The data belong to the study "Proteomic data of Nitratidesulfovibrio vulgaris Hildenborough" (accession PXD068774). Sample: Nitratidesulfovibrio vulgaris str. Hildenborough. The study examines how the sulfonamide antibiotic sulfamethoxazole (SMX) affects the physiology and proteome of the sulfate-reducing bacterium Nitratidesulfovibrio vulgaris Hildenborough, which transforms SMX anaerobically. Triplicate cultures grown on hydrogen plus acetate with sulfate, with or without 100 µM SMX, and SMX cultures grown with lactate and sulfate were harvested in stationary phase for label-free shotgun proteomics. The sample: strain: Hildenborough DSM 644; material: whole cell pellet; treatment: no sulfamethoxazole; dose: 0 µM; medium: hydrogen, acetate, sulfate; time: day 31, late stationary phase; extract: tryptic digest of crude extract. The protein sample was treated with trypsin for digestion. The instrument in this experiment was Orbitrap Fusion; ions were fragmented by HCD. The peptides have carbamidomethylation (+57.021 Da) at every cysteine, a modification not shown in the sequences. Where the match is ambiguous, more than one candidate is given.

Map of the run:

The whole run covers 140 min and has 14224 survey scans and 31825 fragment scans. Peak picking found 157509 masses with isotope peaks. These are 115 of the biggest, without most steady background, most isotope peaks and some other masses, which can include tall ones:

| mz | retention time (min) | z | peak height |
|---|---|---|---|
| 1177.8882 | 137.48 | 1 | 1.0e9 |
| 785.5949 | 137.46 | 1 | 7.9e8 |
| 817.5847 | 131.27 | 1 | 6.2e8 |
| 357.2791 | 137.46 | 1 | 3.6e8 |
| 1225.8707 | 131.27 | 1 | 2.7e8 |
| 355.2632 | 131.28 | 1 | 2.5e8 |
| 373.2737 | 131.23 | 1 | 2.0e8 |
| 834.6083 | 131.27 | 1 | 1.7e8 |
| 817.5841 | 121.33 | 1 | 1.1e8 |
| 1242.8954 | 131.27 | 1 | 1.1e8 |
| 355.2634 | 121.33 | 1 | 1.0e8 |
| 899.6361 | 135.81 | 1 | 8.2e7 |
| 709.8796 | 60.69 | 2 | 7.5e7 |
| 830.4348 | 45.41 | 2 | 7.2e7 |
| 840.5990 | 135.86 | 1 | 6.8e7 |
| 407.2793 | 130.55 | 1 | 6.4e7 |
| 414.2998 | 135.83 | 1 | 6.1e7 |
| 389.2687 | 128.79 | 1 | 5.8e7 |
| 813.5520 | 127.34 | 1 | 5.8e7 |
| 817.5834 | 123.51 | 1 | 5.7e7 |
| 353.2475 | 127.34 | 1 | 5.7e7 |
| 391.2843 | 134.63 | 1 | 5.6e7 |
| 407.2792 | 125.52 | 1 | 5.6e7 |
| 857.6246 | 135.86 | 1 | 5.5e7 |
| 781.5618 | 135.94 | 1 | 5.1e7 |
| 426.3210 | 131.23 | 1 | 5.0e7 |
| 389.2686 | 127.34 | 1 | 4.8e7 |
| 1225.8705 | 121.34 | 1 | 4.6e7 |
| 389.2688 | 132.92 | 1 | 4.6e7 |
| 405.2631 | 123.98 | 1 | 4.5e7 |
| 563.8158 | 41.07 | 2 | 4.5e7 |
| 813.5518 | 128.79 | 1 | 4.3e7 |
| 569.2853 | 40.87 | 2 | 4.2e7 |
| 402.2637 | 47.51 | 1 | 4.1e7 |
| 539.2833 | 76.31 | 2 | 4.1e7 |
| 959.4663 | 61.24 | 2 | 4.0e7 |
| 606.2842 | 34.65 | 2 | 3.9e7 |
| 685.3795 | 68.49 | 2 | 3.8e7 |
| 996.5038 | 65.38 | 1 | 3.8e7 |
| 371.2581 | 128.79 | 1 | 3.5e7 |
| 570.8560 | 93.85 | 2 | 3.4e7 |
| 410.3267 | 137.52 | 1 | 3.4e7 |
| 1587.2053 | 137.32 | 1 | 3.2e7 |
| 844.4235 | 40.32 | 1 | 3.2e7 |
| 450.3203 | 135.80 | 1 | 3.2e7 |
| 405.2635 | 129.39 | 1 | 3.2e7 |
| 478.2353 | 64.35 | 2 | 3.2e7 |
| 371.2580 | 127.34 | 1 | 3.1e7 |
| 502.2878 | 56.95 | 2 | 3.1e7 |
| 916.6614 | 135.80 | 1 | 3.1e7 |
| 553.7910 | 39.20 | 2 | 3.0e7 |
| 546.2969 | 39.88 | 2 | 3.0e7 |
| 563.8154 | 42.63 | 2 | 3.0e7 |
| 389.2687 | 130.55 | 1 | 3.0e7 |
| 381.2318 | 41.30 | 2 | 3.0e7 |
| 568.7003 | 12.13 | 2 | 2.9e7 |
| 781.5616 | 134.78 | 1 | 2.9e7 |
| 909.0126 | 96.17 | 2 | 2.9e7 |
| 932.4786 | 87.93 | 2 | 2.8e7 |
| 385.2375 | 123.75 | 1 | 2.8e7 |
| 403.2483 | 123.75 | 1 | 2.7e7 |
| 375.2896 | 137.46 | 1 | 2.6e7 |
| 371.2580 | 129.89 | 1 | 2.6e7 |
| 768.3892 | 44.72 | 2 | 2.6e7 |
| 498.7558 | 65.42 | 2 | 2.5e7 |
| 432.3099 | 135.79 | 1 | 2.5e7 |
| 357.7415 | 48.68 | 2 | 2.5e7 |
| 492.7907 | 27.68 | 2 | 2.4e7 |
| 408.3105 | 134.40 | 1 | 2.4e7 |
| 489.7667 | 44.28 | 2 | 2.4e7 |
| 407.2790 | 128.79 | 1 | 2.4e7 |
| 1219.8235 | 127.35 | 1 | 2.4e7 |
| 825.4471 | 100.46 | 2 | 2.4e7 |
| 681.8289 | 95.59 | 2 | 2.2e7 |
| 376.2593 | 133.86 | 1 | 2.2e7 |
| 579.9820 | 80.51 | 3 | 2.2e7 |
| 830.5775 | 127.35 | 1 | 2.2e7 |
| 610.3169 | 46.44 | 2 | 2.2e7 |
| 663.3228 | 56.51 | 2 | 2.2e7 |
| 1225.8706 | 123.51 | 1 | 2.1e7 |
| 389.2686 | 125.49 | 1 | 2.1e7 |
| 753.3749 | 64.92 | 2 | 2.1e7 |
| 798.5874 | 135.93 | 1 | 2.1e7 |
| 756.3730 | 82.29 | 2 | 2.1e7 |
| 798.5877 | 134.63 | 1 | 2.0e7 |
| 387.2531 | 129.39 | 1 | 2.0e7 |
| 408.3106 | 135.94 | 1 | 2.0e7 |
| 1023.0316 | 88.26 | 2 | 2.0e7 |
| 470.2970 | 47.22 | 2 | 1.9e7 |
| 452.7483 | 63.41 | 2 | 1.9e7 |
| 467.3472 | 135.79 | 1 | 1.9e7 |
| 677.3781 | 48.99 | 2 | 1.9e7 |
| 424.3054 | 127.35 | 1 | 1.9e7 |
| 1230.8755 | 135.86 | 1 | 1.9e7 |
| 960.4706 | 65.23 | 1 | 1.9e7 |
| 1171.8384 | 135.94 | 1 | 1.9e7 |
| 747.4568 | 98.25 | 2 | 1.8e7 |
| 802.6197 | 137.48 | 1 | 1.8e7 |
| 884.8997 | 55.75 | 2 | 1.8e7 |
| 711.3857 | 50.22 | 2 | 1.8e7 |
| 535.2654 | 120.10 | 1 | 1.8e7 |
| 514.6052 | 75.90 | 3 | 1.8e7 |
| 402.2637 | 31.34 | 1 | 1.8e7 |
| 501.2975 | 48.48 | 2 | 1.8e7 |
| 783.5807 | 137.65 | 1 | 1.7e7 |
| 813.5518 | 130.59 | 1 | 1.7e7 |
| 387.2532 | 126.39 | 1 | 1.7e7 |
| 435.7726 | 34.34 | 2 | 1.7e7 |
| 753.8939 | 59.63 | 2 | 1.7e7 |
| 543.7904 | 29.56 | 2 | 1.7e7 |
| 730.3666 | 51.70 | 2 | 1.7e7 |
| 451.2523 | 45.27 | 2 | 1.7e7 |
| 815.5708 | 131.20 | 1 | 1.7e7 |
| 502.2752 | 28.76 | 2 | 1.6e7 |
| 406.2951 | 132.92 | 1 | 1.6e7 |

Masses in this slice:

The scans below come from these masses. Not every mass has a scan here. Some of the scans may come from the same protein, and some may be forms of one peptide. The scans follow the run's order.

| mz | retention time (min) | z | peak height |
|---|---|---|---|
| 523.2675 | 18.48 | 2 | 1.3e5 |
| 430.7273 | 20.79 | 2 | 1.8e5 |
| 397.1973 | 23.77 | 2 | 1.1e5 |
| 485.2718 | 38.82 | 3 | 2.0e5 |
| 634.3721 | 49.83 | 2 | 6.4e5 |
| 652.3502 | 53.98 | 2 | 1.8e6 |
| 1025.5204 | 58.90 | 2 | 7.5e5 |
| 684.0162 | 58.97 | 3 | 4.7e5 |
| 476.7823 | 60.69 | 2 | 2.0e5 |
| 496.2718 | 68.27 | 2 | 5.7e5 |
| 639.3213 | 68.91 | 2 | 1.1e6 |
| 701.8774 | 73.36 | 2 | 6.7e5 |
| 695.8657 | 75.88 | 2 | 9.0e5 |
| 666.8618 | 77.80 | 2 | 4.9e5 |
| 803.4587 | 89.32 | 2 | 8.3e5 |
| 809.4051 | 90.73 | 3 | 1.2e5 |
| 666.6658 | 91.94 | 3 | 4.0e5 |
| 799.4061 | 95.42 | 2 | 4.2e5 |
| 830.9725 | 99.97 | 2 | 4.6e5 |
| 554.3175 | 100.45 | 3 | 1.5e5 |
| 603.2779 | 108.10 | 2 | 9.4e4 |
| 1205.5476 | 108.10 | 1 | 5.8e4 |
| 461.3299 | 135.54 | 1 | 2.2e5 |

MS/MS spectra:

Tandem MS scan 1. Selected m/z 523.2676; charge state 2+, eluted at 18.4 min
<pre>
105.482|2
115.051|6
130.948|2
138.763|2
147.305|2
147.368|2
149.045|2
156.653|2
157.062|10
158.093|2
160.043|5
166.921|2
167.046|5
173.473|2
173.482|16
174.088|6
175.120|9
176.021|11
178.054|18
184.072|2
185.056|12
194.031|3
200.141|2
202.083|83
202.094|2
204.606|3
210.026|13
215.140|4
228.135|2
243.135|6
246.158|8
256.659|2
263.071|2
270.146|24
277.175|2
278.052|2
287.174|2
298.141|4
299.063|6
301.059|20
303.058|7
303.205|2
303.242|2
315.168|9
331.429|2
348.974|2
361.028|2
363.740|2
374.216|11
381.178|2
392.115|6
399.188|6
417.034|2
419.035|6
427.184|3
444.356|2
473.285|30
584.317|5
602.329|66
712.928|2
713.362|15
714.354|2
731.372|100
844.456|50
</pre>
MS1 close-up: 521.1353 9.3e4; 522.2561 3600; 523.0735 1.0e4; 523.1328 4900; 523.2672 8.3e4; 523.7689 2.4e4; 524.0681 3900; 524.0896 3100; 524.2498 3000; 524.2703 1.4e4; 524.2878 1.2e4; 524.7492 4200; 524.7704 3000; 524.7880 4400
Ranking:
1) SNIEEVQAR, probability 99%
Source protein: Glutamine--fructose-6-phosphate aminotransferase [isomerizing] (glmS, Q726F2)
Peak labels: y1-NH3 at 158.093 | a2 at 174.088 | y1 at 175.120 | b2-H2O at 184.072 | b2-NH3 at 185.056 | internal NI-CO at 200.141 | b2 at 202.083 | internal IE-CO at 215.140 | internal NI at 228.135 | internal IE at 243.135 | y2 at 246.158 | a3 at 287.174 | b3-NH3 at 298.141 | b3 at 315.168 | y3 at 374.216 | b4-NH3 at 427.184 | y4 at 473.285 | y5-H2O at 584.317 | y5 at 602.329 | y6-H2O at 713.362 | y6 at 731.372 | y7 at 844.456

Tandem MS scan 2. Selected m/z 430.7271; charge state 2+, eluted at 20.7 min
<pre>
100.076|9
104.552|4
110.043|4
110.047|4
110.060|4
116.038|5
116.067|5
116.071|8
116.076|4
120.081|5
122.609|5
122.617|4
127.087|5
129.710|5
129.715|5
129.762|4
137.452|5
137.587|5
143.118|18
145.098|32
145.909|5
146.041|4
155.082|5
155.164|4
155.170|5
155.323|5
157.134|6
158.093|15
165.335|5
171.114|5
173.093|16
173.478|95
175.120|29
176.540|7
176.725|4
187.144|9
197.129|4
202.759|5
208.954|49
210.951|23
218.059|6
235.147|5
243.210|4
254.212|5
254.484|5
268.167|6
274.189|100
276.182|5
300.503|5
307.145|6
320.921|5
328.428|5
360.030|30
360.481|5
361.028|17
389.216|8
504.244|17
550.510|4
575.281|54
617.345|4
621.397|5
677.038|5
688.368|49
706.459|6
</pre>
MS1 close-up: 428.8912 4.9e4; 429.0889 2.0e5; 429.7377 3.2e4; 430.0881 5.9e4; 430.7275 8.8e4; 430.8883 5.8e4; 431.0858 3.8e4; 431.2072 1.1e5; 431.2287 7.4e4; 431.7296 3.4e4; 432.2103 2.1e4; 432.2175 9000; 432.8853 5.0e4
Ranking:
1) ATLADDVR, probability 99%
Source protein: Glutamine--fructose-6-phosphate aminotransferase [isomerizing] (glmS, Q726F2)
Peak labels: a2 at 145.098 | b2-H2O at 155.082 | y1-NH3 at 158.093 | b2 at 173.093 | y1 at 175.120 | b3-H2O at 268.167 | y2 at 274.189 | y3 at 389.216 | y4 at 504.244 | y5 at 575.281 | y6 at 688.368

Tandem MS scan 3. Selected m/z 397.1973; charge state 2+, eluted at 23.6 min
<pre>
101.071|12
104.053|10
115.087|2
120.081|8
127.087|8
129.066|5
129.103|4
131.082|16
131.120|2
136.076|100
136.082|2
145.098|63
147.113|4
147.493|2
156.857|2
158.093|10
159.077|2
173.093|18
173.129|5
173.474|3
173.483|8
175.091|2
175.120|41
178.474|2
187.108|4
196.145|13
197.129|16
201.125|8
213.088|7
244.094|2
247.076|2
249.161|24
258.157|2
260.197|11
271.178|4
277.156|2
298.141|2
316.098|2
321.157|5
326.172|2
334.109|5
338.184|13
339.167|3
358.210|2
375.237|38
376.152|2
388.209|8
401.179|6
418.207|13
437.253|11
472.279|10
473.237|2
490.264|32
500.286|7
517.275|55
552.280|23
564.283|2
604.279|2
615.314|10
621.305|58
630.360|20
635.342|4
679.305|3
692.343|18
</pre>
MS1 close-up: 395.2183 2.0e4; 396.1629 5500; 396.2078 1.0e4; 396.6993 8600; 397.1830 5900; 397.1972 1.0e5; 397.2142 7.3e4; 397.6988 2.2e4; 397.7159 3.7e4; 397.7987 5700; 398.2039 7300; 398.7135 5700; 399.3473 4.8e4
Ranking: unidentified

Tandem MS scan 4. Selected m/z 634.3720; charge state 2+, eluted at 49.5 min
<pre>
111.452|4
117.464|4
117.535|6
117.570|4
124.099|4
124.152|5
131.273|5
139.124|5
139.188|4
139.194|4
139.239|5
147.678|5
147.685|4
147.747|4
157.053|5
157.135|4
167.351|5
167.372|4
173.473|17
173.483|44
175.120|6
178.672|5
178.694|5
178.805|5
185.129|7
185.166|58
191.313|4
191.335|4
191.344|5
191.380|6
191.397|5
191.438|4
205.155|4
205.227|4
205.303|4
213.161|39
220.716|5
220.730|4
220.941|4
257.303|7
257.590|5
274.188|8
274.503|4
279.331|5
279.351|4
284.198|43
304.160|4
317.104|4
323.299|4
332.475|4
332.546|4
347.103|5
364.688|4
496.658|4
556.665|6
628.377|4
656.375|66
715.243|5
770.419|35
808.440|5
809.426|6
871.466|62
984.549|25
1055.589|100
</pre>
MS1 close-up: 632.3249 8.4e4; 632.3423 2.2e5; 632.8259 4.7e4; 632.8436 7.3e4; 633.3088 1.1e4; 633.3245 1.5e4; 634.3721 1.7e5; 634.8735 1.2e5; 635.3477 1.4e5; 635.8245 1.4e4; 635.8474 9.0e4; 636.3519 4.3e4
Ranking:
1) VIALTNPGVEVR, probability 99%
Source protein: Glutamine--fructose-6-phosphate aminotransferase [isomerizing] (glmS, Q726F2)
Peak labels: internal IA-CO at 157.135 | y1 at 175.120 | internal IA at 185.129 | a2 at 185.166 | b2 at 213.161 | y2 at 274.188 | b3 at 284.198 | y6 at 656.375 | y7 at 770.419 | y8 at 871.466 | y9 at 984.549 | y10 at 1055.589

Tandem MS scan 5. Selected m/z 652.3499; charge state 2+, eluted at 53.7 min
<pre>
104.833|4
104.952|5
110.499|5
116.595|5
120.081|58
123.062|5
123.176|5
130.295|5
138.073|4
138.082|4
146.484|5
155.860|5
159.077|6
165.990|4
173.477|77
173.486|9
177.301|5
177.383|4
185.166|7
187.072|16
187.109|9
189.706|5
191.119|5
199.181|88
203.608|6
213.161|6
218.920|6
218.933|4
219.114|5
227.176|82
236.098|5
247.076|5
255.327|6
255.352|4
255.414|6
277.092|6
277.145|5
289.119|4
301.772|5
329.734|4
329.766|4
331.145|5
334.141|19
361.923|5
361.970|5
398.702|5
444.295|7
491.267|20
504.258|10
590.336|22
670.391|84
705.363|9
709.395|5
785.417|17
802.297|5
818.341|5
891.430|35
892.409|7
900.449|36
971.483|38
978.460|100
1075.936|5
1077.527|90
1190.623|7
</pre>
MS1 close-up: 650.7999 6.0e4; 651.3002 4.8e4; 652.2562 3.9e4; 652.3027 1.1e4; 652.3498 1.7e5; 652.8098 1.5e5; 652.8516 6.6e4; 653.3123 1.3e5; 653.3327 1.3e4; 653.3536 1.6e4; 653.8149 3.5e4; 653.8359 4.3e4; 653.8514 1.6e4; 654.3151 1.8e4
Ranking:
1) ILVSGEDVCALK, probability 99%
Source protein: Phosphonates import ATP-binding protein PhnC (phnC, Q72AQ6)
Peak labels: internal LV-CO at 185.166 | internal VS at 187.109 | a2 at 199.181 | internal LV at 213.161 | b2 at 227.176 | internal VCA at 331.145 | y4 at 491.267 | y5 at 590.336 | y6 at 705.363 | y8 at 891.430 | y9 at 978.460 | y10 at 1077.527 | y11 at 1190.623
Probably mixed in: DAFADDPEGLVR (2+, m/z 652.81): b2 at 187.072 | b3 at 334.141 | y4 at 444.295 | y6 at 670.391 | y7 at 785.417 | y8 at 900.449 | y9 at 971.483

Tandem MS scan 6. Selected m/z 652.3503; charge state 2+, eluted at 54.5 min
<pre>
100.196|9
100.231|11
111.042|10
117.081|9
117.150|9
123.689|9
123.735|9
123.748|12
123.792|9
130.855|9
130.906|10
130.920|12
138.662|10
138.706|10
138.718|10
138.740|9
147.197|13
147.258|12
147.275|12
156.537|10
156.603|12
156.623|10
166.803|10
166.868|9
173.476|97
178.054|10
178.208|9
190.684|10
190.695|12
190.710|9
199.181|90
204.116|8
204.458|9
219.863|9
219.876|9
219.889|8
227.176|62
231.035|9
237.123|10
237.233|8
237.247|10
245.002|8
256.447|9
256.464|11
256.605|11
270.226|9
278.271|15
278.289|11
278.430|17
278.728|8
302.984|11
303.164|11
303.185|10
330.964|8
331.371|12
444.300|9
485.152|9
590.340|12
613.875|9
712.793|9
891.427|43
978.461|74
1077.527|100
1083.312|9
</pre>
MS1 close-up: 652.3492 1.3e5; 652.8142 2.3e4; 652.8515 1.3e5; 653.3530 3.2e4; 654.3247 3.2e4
The same precursor as scan 5. Shared peaks include scan 5's b2, y5, y8, y9 and y10.
Ranking:
1) ILVSGEDVCALK, probability 90%
Source protein: Phosphonates import ATP-binding protein PhnC (phnC, Q72AQ6)
Peak labels: a2 at 199.181 | b2 at 227.176 | y5 at 590.340 | y8 at 891.427 | y9 at 978.461 | y10 at 1077.527

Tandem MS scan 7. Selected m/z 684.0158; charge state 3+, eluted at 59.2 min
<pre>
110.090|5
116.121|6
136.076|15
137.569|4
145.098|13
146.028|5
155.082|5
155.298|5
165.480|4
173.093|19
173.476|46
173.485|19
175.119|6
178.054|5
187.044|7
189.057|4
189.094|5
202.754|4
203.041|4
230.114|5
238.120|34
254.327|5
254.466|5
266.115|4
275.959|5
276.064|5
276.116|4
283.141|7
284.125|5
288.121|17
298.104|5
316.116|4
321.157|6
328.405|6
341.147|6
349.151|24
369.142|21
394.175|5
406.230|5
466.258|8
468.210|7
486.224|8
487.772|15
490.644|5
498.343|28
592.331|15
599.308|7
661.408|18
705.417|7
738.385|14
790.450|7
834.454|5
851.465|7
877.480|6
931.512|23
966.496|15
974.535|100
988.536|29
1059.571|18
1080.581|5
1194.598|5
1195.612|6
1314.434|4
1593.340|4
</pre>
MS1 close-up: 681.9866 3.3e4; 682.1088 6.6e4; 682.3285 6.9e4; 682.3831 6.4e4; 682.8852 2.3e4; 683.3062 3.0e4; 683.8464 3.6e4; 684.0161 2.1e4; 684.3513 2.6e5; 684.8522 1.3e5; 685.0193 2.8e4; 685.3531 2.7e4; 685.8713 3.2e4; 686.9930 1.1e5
Ranking:
1) EADAVIYTQAGPEISVASTK, probability 99%
Source protein: Glutamine--fructose-6-phosphate aminotransferase [isomerizing] (glmS, Q726F2)
Peak labels: Imm-Y at 136.076 | a2 at 173.093 | internal GPE-H2O at 266.115 | internal GPE at 284.125 | a3 at 288.121 | b3-H2O at 298.104 | b3 at 316.116 | b4-H2O at 369.142 | y4 at 406.230 | y9²⁺ at 466.258 | b5-H2O at 468.210 | b5 at 486.224 | y6 at 592.331 | b6 at 599.308 | y7 at 705.417 | y8 at 834.454 | y9 at 931.512 | y10 at 988.536 | y11 at 1059.571
Probably mixed in: TADLDLDSVYVR (2+, m/z 683.85): y1 at 175.119 | y6 at 738.385 | y7 at 851.465 | y8 at 966.496 | y10 at 1194.598

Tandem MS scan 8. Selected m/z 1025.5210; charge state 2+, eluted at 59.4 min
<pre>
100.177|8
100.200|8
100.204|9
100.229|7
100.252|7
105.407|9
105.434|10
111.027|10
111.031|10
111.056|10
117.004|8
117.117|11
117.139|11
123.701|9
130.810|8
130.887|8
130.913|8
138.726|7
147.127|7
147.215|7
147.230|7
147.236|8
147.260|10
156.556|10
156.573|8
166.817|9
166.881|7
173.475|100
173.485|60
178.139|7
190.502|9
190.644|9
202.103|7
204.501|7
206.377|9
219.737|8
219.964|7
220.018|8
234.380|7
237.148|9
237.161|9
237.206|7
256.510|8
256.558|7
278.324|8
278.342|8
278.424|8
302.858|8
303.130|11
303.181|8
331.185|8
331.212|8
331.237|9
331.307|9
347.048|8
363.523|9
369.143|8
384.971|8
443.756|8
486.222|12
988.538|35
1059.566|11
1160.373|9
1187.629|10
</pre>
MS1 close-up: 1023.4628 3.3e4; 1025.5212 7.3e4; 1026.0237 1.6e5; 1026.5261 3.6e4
Same neutral mass as scan 7, in a different charge state and at about the same time. Shared peaks include that scan's b5, y10 and y11.
Ranking:
1) EADAVIYTQAGPEISVASTK, probability 60%
Source protein: Glutamine--fructose-6-phosphate aminotransferase [isomerizing] (glmS, Q726F2), if the peptide is right
Peak labels: b4-H2O at 369.143 | b5 at 486.222 | y10 at 988.538 | y11 at 1059.566 | y12 at 1187.629

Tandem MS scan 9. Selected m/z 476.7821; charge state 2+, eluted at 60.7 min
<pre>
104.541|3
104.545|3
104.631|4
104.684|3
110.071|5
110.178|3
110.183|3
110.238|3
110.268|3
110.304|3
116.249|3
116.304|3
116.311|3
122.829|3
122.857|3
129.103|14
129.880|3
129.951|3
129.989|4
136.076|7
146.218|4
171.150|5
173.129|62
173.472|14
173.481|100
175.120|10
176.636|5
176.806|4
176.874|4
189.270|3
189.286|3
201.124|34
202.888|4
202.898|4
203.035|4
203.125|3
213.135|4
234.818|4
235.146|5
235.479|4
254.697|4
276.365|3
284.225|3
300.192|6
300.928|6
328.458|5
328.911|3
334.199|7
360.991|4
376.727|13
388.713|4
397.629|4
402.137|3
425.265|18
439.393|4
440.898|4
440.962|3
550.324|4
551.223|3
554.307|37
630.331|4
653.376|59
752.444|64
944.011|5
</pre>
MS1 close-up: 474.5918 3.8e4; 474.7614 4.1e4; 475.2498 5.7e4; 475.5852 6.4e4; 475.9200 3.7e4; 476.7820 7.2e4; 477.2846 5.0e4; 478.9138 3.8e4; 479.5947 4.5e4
Ranking:
1) SLVVEHLR, probability 98%
Source protein: Phosphonates import ATP-binding protein PhnC (phnC, Q72AQ6)
Peak labels: Imm-H at 110.071 | a2 at 173.129 | y1 at 175.120 | b2 at 201.124 | b3 at 300.192 | y6²⁺ at 376.727 | y3 at 425.265 | y4 at 554.307 | y5 at 653.376 | y6 at 752.444

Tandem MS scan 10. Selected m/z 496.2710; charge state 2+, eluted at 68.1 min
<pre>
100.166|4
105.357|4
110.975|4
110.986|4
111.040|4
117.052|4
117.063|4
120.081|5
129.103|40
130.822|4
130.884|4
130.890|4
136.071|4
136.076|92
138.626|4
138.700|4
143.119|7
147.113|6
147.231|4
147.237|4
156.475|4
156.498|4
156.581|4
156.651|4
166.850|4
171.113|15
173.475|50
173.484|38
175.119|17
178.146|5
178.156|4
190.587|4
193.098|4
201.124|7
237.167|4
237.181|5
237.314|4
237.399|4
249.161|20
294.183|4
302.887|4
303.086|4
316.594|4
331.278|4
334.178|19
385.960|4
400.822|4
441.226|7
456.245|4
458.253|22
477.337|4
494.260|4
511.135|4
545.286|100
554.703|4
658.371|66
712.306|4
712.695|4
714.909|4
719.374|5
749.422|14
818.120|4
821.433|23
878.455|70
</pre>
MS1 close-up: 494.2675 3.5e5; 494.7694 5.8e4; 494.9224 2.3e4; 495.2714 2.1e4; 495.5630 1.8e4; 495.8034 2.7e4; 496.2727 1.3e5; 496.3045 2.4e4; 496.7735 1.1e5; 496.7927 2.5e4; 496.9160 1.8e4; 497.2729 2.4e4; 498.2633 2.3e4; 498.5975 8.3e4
Ranking:
1) LGYISPWR, probability 99%
Source protein: Phosphonates import ATP-binding protein PhnC (phnC, Q72AQ6)
Peak labels: Imm-Y at 136.076 | a2 at 143.119 | b2 at 171.113 | y1 at 175.119 | internal IS at 201.124 | b3 at 334.178 | y3-NH3 at 441.226 | y3 at 458.253 | y4 at 545.286 | y5 at 658.371 | y6 at 821.433 | y7 at 878.455

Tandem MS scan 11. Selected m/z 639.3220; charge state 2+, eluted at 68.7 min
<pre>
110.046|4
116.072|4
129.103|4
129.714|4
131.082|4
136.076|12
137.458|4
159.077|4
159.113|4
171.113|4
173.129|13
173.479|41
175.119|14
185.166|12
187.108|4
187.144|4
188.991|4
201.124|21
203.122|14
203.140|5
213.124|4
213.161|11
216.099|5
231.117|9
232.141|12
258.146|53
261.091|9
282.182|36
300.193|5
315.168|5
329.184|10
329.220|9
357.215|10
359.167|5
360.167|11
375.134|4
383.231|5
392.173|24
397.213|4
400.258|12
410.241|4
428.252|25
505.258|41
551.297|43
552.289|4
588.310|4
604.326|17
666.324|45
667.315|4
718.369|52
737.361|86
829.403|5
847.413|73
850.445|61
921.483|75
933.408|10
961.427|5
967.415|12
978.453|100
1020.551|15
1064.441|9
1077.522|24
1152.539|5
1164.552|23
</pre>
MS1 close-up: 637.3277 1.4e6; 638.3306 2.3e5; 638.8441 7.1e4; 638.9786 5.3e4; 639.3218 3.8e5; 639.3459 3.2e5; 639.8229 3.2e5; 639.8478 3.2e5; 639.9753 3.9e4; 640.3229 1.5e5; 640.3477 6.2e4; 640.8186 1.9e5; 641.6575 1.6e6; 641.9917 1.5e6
Ranking:
1) LSVMENVLCGR, probability 99%
Source protein: Phosphonates import ATP-binding protein PhnC (phnC, Q72AQ6)
Peak labels: a2 at 173.129 | y1 at 175.119 | b2 at 201.124 | y2 at 232.141 | b3-H2O at 282.182 | b3 at 300.193 | internal MEN at 375.134 | y3 at 392.173 | y4 at 505.258 | y5 at 604.326 | y6 at 718.369 | y7-H2O at 829.403 | y7 at 847.413 | y8-NH3 at 961.427 | y8 at 978.453 | y9 at 1077.522 | y10 at 1164.552

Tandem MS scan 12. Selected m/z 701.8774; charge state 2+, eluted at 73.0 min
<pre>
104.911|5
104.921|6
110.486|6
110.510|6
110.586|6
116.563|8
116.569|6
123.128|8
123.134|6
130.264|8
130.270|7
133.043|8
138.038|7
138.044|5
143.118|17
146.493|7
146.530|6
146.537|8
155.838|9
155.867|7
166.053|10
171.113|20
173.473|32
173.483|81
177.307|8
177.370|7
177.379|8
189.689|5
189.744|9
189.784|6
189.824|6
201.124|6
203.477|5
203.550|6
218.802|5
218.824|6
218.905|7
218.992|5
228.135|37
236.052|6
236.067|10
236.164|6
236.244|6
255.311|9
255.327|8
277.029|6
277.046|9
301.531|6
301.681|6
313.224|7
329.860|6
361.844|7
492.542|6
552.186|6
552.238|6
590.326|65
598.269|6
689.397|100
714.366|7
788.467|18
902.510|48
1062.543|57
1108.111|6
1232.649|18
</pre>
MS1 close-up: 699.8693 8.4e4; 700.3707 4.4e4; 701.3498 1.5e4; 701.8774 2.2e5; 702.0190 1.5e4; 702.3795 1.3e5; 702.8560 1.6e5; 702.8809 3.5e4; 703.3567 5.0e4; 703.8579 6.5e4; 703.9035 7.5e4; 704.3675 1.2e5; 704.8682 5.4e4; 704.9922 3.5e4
Ranking:
1) VAGLCNVVGSSIAR, probability 99%
Source protein: Glutamine--fructose-6-phosphate aminotransferase [isomerizing] (glmS, Q726F2)
Peak labels: Imm-C(cam) at 133.043 | a2 at 143.118 | b2 at 171.113 | internal SI at 201.124 | b3 at 228.135 | y6 at 590.326 | b6-NH3 at 598.269 | y7 at 689.397 | b7 at 714.366 | y8 at 788.467 | y9 at 902.510 | y10 at 1062.543 | y12 at 1232.649

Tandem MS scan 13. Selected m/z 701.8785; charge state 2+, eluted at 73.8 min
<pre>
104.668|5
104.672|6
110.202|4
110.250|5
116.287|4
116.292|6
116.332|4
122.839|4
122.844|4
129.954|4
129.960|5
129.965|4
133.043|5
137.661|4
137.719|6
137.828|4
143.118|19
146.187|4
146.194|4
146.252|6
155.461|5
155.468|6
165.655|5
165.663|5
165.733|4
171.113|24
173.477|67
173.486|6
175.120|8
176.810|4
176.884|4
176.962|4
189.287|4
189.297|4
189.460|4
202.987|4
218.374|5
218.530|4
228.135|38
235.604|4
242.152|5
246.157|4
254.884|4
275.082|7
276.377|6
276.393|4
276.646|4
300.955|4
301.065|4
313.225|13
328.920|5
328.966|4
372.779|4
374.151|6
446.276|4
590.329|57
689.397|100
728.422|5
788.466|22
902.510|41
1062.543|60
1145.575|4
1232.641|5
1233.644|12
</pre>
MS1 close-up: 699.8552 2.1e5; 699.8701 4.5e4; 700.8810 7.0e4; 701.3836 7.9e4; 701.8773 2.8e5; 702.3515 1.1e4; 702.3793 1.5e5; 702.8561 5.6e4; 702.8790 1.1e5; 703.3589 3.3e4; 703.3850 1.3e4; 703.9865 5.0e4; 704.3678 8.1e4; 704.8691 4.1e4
Same precursor as scan 12. Recurring here: that scan's b2, b3, y6, y7, y8, y9, y10 and y12.
Ranking:
1) VAGLCNVVGSSIAR, probability 99%
Source protein: Glutamine--fructose-6-phosphate aminotransferase [isomerizing] (glmS, Q726F2)
Peak labels: Imm-C(cam) at 133.043 | a2 at 143.118 | b2 at 171.113 | y1 at 175.120 | b3 at 228.135 | internal AGL at 242.152 | y2 at 246.157 | internal CN at 275.082 | internal CNV at 374.151 | y4 at 446.276 | y6 at 590.329 | y7 at 689.397 | y8 at 788.466 | y9 at 902.510 | y10 at 1062.543 | y12 at 1232.641

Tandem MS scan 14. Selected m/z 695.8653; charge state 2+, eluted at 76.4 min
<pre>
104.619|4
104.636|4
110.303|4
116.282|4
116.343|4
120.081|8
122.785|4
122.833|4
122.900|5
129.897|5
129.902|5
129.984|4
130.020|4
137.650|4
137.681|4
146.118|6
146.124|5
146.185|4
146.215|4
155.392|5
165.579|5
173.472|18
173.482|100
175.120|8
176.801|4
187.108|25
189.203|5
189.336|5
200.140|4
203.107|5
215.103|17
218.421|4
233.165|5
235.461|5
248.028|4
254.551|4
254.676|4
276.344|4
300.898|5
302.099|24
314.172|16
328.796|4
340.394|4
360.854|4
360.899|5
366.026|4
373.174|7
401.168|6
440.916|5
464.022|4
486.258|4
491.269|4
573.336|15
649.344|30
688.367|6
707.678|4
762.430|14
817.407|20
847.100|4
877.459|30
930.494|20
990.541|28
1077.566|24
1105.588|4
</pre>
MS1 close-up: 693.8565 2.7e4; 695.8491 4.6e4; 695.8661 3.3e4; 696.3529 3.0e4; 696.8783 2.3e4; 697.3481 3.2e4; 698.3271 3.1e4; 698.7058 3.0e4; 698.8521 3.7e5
Ranking:
1) DVVFLEDGELVR, probability 99%
Source protein: Glutamine--fructose-6-phosphate aminotransferase [isomerizing] (glmS, Q726F2)
Peak labels: Imm-F at 120.081 | y1 at 175.120 | a2 at 187.108 | b2 at 215.103 | internal EDG at 302.099 | b3 at 314.172 | y5 at 573.336 | y6 at 688.367 | y7 at 817.407 | y8 at 930.494 | y9 at 1077.566

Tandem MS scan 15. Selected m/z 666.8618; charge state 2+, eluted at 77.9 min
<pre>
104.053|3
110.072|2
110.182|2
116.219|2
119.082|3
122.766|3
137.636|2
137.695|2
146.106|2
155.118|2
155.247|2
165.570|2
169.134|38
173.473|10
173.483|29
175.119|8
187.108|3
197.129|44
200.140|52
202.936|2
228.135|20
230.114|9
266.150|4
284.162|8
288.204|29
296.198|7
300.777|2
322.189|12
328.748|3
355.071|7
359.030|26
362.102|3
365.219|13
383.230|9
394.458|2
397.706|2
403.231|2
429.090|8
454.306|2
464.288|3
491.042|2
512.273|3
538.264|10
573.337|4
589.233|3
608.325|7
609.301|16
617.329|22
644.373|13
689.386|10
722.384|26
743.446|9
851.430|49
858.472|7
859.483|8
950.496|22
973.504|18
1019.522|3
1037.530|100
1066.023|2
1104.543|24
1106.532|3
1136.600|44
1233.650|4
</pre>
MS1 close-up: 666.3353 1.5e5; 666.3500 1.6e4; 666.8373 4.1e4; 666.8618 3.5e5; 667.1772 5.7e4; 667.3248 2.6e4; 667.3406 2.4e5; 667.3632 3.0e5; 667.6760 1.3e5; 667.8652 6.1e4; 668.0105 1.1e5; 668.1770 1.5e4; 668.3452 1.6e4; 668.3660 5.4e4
Ranking:
1) VPVSVEIASEFR, probability 99%
Source protein: Glutamine--fructose-6-phosphate aminotransferase [isomerizing] (glmS, Q726F2)
Peak labels: a2 at 169.134 | y1 at 175.119 | internal VS at 187.108 | b2 at 197.129 | internal PVS-H2O at 266.150 | internal PVS at 284.162 | b3 at 296.198 | y2 at 322.189 | b4-H2O at 365.219 | b4 at 383.230 | b5-H2O at 464.288 | internal PVSVE at 512.273 | y4 at 538.264 | y11-H2O²⁺ at 608.325 | y5 at 609.301 | y11²⁺ at 617.329 | y6 at 722.384 | y7 at 851.430 | y8 at 950.496 | y9-H2O at 1019.522 | y9 at 1037.530 | y10 at 1136.600 | y11 at 1233.650

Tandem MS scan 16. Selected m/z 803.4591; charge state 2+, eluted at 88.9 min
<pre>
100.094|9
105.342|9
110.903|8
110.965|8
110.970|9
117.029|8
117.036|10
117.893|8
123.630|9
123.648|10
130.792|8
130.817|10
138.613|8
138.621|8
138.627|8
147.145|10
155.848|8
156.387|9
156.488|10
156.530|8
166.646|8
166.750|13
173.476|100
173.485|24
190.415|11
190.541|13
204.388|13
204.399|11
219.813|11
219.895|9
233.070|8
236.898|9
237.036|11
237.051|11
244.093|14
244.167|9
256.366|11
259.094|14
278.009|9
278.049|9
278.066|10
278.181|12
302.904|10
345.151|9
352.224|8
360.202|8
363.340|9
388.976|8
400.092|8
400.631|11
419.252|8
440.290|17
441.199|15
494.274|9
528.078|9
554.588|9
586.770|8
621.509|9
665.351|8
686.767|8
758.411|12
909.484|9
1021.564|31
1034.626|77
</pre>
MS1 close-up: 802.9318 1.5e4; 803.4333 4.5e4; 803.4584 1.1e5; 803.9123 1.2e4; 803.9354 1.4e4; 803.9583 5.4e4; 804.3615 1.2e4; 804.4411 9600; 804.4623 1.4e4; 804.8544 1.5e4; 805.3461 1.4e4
Ranking:
1) EEVTLPELAALPVPK, probability 90%
Source protein: Glutamine--fructose-6-phosphate aminotransferase [isomerizing] (glmS, Q726F2)
Peak labels: y2 at 244.167 | b2 at 259.094 | y4 at 440.290 | b4-H2O at 441.199 | y10 at 1034.626

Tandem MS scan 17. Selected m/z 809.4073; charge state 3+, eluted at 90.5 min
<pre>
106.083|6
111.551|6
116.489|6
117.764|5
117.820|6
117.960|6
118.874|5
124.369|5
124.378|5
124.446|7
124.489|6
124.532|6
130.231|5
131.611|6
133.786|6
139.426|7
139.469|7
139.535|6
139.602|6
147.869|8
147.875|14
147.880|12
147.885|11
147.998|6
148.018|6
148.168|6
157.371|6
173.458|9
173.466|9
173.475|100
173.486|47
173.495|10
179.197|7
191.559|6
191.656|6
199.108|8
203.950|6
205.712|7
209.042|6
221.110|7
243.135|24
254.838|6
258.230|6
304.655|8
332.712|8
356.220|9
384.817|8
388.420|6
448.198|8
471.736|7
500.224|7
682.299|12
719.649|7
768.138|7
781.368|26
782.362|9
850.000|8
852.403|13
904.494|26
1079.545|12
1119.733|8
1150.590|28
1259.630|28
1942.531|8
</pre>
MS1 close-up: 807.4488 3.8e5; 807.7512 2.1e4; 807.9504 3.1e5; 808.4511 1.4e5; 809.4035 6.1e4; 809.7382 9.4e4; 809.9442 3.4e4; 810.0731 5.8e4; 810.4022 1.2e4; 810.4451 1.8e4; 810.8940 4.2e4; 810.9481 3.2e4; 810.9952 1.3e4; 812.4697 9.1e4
Ranking:
1) (-17.03)-QAHGAYAVALTTPEEPDVLYAAR, probability 75%
Source protein: Glutamine--fructose-6-phosphate aminotransferase [isomerizing] (glmS, Q726F2), if the peptide is right
Peak labels: b5 at 448.198 | b7 at 682.299 | b8 at 781.368 | b9 at 852.403 | y8 at 904.494 | y11 at 1259.630

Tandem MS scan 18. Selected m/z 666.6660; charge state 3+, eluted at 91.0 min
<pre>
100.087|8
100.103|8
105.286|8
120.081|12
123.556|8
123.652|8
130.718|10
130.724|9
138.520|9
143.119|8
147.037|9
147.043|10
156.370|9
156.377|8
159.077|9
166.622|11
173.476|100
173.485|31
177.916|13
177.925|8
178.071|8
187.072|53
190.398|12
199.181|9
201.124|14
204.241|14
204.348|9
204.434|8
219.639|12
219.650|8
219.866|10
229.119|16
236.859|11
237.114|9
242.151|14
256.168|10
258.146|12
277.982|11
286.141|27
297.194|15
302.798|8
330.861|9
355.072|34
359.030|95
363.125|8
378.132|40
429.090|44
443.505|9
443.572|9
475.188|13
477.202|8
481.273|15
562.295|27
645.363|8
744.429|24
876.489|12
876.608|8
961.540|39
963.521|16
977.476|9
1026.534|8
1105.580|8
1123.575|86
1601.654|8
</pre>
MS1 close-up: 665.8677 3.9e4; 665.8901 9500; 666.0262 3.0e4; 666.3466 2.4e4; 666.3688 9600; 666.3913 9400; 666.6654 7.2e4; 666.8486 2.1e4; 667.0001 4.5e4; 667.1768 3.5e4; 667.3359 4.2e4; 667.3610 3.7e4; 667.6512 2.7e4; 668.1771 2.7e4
Ranking:
1) GEVLFDDVPSALQDDHLK, probability 60%
Source protein: Phosphonates import ATP-binding protein PhnC (phnC, Q72AQ6), if the peptide is right
Peak labels: Imm-F at 120.081 | a2 at 159.077 | b2 at 187.072 | a3 at 258.146 | b3 at 286.141 | internal FDD at 378.132 | internal FDDV at 477.202 | y10²⁺ at 562.295 | y9 at 1026.534 | y10-H2O at 1105.580 | y10 at 1123.575

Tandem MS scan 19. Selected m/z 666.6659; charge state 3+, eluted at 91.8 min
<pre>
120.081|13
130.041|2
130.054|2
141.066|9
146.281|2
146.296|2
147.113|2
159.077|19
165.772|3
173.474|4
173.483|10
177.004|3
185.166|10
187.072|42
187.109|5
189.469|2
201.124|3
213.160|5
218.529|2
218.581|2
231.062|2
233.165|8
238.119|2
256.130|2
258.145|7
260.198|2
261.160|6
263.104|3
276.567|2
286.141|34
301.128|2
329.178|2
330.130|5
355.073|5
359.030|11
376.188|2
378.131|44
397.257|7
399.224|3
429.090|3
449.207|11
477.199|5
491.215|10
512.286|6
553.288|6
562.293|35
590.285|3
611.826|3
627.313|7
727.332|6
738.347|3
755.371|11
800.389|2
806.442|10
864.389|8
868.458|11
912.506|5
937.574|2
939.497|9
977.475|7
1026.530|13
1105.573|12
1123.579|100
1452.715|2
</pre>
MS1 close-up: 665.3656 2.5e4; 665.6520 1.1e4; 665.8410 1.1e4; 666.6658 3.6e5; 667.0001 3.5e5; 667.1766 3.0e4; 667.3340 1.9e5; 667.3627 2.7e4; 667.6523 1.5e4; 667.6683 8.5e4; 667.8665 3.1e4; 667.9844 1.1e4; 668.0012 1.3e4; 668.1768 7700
Ranking:
1) GEVLFDDVPSALQDDHLK, probability 99%
Source protein: Phosphonates import ATP-binding protein PhnC (phnC, Q72AQ6)
Peak labels: Imm-F at 120.081 | y1 at 147.113 | a2 at 159.077 | internal VL-CO at 185.166 | b2 at 187.072 | internal VL at 213.160 | internal DD at 231.062 | internal LF-CO at 233.165 | internal PSA-H2O at 238.119 | internal PSA at 256.130 | a3 at 258.145 | y2 at 260.198 | internal LF at 261.160 | internal FD at 263.104 | b3 at 286.141 | internal DDV at 330.130 | internal LFD at 376.188 | internal FDD at 378.131 | y3 at 397.257 | b4 at 399.224 | internal FDDV at 477.199 | internal LFDD at 491.215 | y4 at 512.286 | y10-H2O²⁺ at 553.288 | y10²⁺ at 562.293 | y11²⁺ at 611.826 | y5 at 627.313 | y6-NH3 at 738.347 | y6 at 755.371 | y14²⁺ at 800.389 | y7 at 868.458 | y8 at 939.497 | y9 at 1026.530 | y10-H2O at 1105.573 | y10 at 1123.579 | y13 at 1452.715

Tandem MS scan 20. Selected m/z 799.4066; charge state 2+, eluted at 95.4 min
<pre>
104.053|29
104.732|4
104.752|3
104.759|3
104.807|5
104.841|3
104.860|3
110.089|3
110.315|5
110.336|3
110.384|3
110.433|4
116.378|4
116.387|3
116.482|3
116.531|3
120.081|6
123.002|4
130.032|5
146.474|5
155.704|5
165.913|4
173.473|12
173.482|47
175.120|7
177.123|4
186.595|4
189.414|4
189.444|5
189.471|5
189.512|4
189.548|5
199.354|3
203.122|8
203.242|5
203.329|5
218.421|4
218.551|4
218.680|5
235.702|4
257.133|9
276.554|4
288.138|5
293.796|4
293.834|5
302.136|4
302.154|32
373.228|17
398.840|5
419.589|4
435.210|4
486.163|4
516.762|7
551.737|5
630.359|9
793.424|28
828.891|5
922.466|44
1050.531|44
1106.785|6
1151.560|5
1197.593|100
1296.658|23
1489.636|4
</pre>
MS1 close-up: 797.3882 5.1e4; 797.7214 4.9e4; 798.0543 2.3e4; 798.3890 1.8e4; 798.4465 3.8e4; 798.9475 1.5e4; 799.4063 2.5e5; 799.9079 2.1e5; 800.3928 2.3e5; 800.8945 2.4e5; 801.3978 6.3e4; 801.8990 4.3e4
Ranking:
1) IGMVFQEYNLVER, probability 99%
Source protein: Phosphonates import ATP-binding protein PhnC (phnC, Q72AQ6)
Peak labels: Imm-M at 104.053 | Imm-F at 120.081 | y1 at 175.120 | internal GMV at 288.138 | b3 at 302.154 | internal GMVF at 435.210 | y8-H2O²⁺ at 516.762 | y5 at 630.359 | y6 at 793.424 | y7 at 922.466 | y8 at 1050.531 | y9 at 1197.593 | y10 at 1296.658

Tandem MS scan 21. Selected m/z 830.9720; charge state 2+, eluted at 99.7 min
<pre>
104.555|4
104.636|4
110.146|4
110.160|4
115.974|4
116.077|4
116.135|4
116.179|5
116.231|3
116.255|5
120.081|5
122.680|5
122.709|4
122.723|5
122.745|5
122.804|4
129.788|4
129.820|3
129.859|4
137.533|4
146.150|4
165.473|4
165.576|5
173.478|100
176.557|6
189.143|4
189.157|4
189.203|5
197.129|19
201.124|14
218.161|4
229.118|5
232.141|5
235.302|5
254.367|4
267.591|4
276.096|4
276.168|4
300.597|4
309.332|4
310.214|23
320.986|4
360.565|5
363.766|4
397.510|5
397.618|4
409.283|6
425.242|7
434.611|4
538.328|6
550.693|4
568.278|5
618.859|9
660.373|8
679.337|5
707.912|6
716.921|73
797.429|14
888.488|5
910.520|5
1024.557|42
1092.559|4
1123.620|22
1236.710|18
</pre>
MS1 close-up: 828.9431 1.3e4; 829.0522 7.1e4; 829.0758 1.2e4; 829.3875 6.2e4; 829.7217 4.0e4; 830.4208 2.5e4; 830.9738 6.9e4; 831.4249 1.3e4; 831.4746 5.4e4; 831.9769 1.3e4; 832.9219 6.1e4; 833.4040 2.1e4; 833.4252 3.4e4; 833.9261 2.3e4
Ranking:
1) DIPVLVNIHDVTLGR, probability 99%
Source protein: Phosphonates import ATP-binding protein PhnC (phnC, Q72AQ6)
Peak labels: internal PV at 197.129 | a2 at 201.124 | b2 at 229.118 | y2 at 232.141 | internal IPV at 310.214 | internal PVLV at 409.283 | b4 at 425.242 | b5 at 538.328 | y11²⁺ at 618.859 | y6 at 660.373 | y13-H2O²⁺ at 707.912 | y13²⁺ at 716.921 | y7 at 797.429 | y8 at 910.520 | y9 at 1024.557 | y10 at 1123.620 | y11 at 1236.710

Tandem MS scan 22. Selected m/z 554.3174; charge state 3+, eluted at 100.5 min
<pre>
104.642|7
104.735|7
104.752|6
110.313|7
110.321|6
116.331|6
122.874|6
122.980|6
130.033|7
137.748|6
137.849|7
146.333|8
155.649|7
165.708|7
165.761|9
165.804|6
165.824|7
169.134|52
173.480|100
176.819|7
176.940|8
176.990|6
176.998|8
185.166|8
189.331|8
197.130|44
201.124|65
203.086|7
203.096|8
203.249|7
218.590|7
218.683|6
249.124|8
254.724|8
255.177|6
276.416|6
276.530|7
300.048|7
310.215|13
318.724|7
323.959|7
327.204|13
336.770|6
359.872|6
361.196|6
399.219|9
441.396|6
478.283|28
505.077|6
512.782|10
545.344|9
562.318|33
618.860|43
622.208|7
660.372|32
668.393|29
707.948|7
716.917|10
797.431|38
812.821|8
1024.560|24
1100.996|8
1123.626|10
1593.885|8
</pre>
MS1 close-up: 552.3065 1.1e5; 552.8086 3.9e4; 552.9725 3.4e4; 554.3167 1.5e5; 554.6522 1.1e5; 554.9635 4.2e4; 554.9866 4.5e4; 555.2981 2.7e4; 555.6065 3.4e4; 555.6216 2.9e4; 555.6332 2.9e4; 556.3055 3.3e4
The same neutral mass as scan 21, in a different charge state. Shared peaks include that scan's y6, y7, y9, y10, y11²⁺ and y13²⁺.
Ranking:
1) DIPVLVNIHDVTLGR, probability 99%
Source protein: Phosphonates import ATP-binding protein PhnC (phnC, Q72AQ6)
Peak labels: a2 at 201.124 | internal IPV at 310.215 | internal LVN at 327.204 | y7²⁺ at 399.219 | y13³⁺ at 478.283 | y9²⁺ at 512.782 | y5 at 545.344 | y10²⁺ at 562.318 | y11²⁺ at 618.860 | y6 at 660.372 | y12²⁺ at 668.393 | y13²⁺ at 716.917 | y7 at 797.431 | y9 at 1024.560 | y10 at 1123.626

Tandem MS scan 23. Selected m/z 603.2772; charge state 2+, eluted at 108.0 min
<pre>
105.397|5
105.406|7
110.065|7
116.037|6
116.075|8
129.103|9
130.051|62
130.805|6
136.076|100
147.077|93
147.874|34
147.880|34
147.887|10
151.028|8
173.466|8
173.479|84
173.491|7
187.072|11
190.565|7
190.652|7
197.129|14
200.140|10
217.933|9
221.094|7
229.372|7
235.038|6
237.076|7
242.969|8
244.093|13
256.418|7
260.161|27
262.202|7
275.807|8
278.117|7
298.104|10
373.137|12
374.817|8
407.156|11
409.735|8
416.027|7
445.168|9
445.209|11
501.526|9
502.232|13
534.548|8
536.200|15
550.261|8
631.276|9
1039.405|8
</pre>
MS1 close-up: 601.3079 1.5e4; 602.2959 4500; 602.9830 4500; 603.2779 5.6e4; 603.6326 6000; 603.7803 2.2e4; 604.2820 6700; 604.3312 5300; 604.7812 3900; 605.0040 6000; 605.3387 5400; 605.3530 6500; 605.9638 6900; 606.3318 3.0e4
Ranking:
1) (-17.03)-QIYGGEEWLQ, probability 99%
Source protein: Phosphonates import ATP-binding protein PhnC (phnC, Q72AQ6)
Peak labels: y1-NH3 at 130.051 | Imm-Y at 136.076 | y1 at 147.077 | internal GE at 187.072 | a2 at 197.129 | internal YG at 221.094 | internal GGE at 244.093 | y2 at 260.161 | internal YGG at 278.117 | internal GGEE at 373.137 | internal YGGE at 407.156 | b4 at 445.209 | b5 at 502.232 | b6 at 631.276

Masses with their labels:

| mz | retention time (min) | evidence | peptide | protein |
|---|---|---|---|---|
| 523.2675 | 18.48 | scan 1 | SNIEEVQAR | glmS |
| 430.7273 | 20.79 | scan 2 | ATLADDVR | glmS |
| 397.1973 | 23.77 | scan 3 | unassigned | - |
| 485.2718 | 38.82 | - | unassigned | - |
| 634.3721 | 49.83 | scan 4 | VIALTNPGVEVR | glmS |
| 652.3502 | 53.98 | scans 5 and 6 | ILVSGEDVCALK | phnC |
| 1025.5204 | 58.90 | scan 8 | EADAVIYTQAGPEISVASTK (uncertain) | glmS, if the peptide is right |
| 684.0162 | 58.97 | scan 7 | EADAVIYTQAGPEISVASTK | glmS |
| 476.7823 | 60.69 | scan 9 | SLVVEHLR | phnC |
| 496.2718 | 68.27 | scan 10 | LGYISPWR | phnC |
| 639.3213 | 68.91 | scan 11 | LSVMENVLCGR | phnC |
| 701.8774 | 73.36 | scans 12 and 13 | VAGLCNVVGSSIAR | glmS |
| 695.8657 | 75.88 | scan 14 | DVVFLEDGELVR | glmS |
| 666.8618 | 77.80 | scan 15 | VPVSVEIASEFR | glmS |
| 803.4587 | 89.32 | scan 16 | EEVTLPELAALPVPK | glmS |
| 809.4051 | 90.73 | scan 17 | (-17.03)-QAHGAYAVALTTPEEPDVLYAAR (uncertain) | glmS, if the peptide is right |
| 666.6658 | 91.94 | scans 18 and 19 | GEVLFDDVPSALQDDHLK | phnC |
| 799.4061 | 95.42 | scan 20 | IGMVFQEYNLVER | phnC |
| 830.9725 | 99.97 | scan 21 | DIPVLVNIHDVTLGR | phnC |
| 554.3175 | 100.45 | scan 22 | DIPVLVNIHDVTLGR | phnC |
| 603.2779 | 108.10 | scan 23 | (-17.03)-QIYGGEEWLQ | phnC |
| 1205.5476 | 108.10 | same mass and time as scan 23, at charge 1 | (-17.03)-QIYGGEEWLQ | phnC |
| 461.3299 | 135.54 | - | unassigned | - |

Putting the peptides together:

- Scans 1, 2, 4, 7, 12, 13, 14, 15 and 16: 8 peptides of Glutamine--fructose-6-phosphate aminotransferase [isomerizing] (glmS, Q726F2). These scans cover residues 205-216, 280-294, 321-332, 370-403, 424-431, 533-541 and 545-556 of its 607 residues. Scans 8 and 17 may belong here too.
- Scans 5, 6, 9, 10, 11, 19, 20, 21, 22 and 23: 8 peptides of Phosphonates import ATP-binding protein PhnC (phnC, Q72AQ6). These scans cover residues 17-24, 75-86, 97-128, 212-226 and 238-265 of its 265 residues. Scan 18 may belong here too.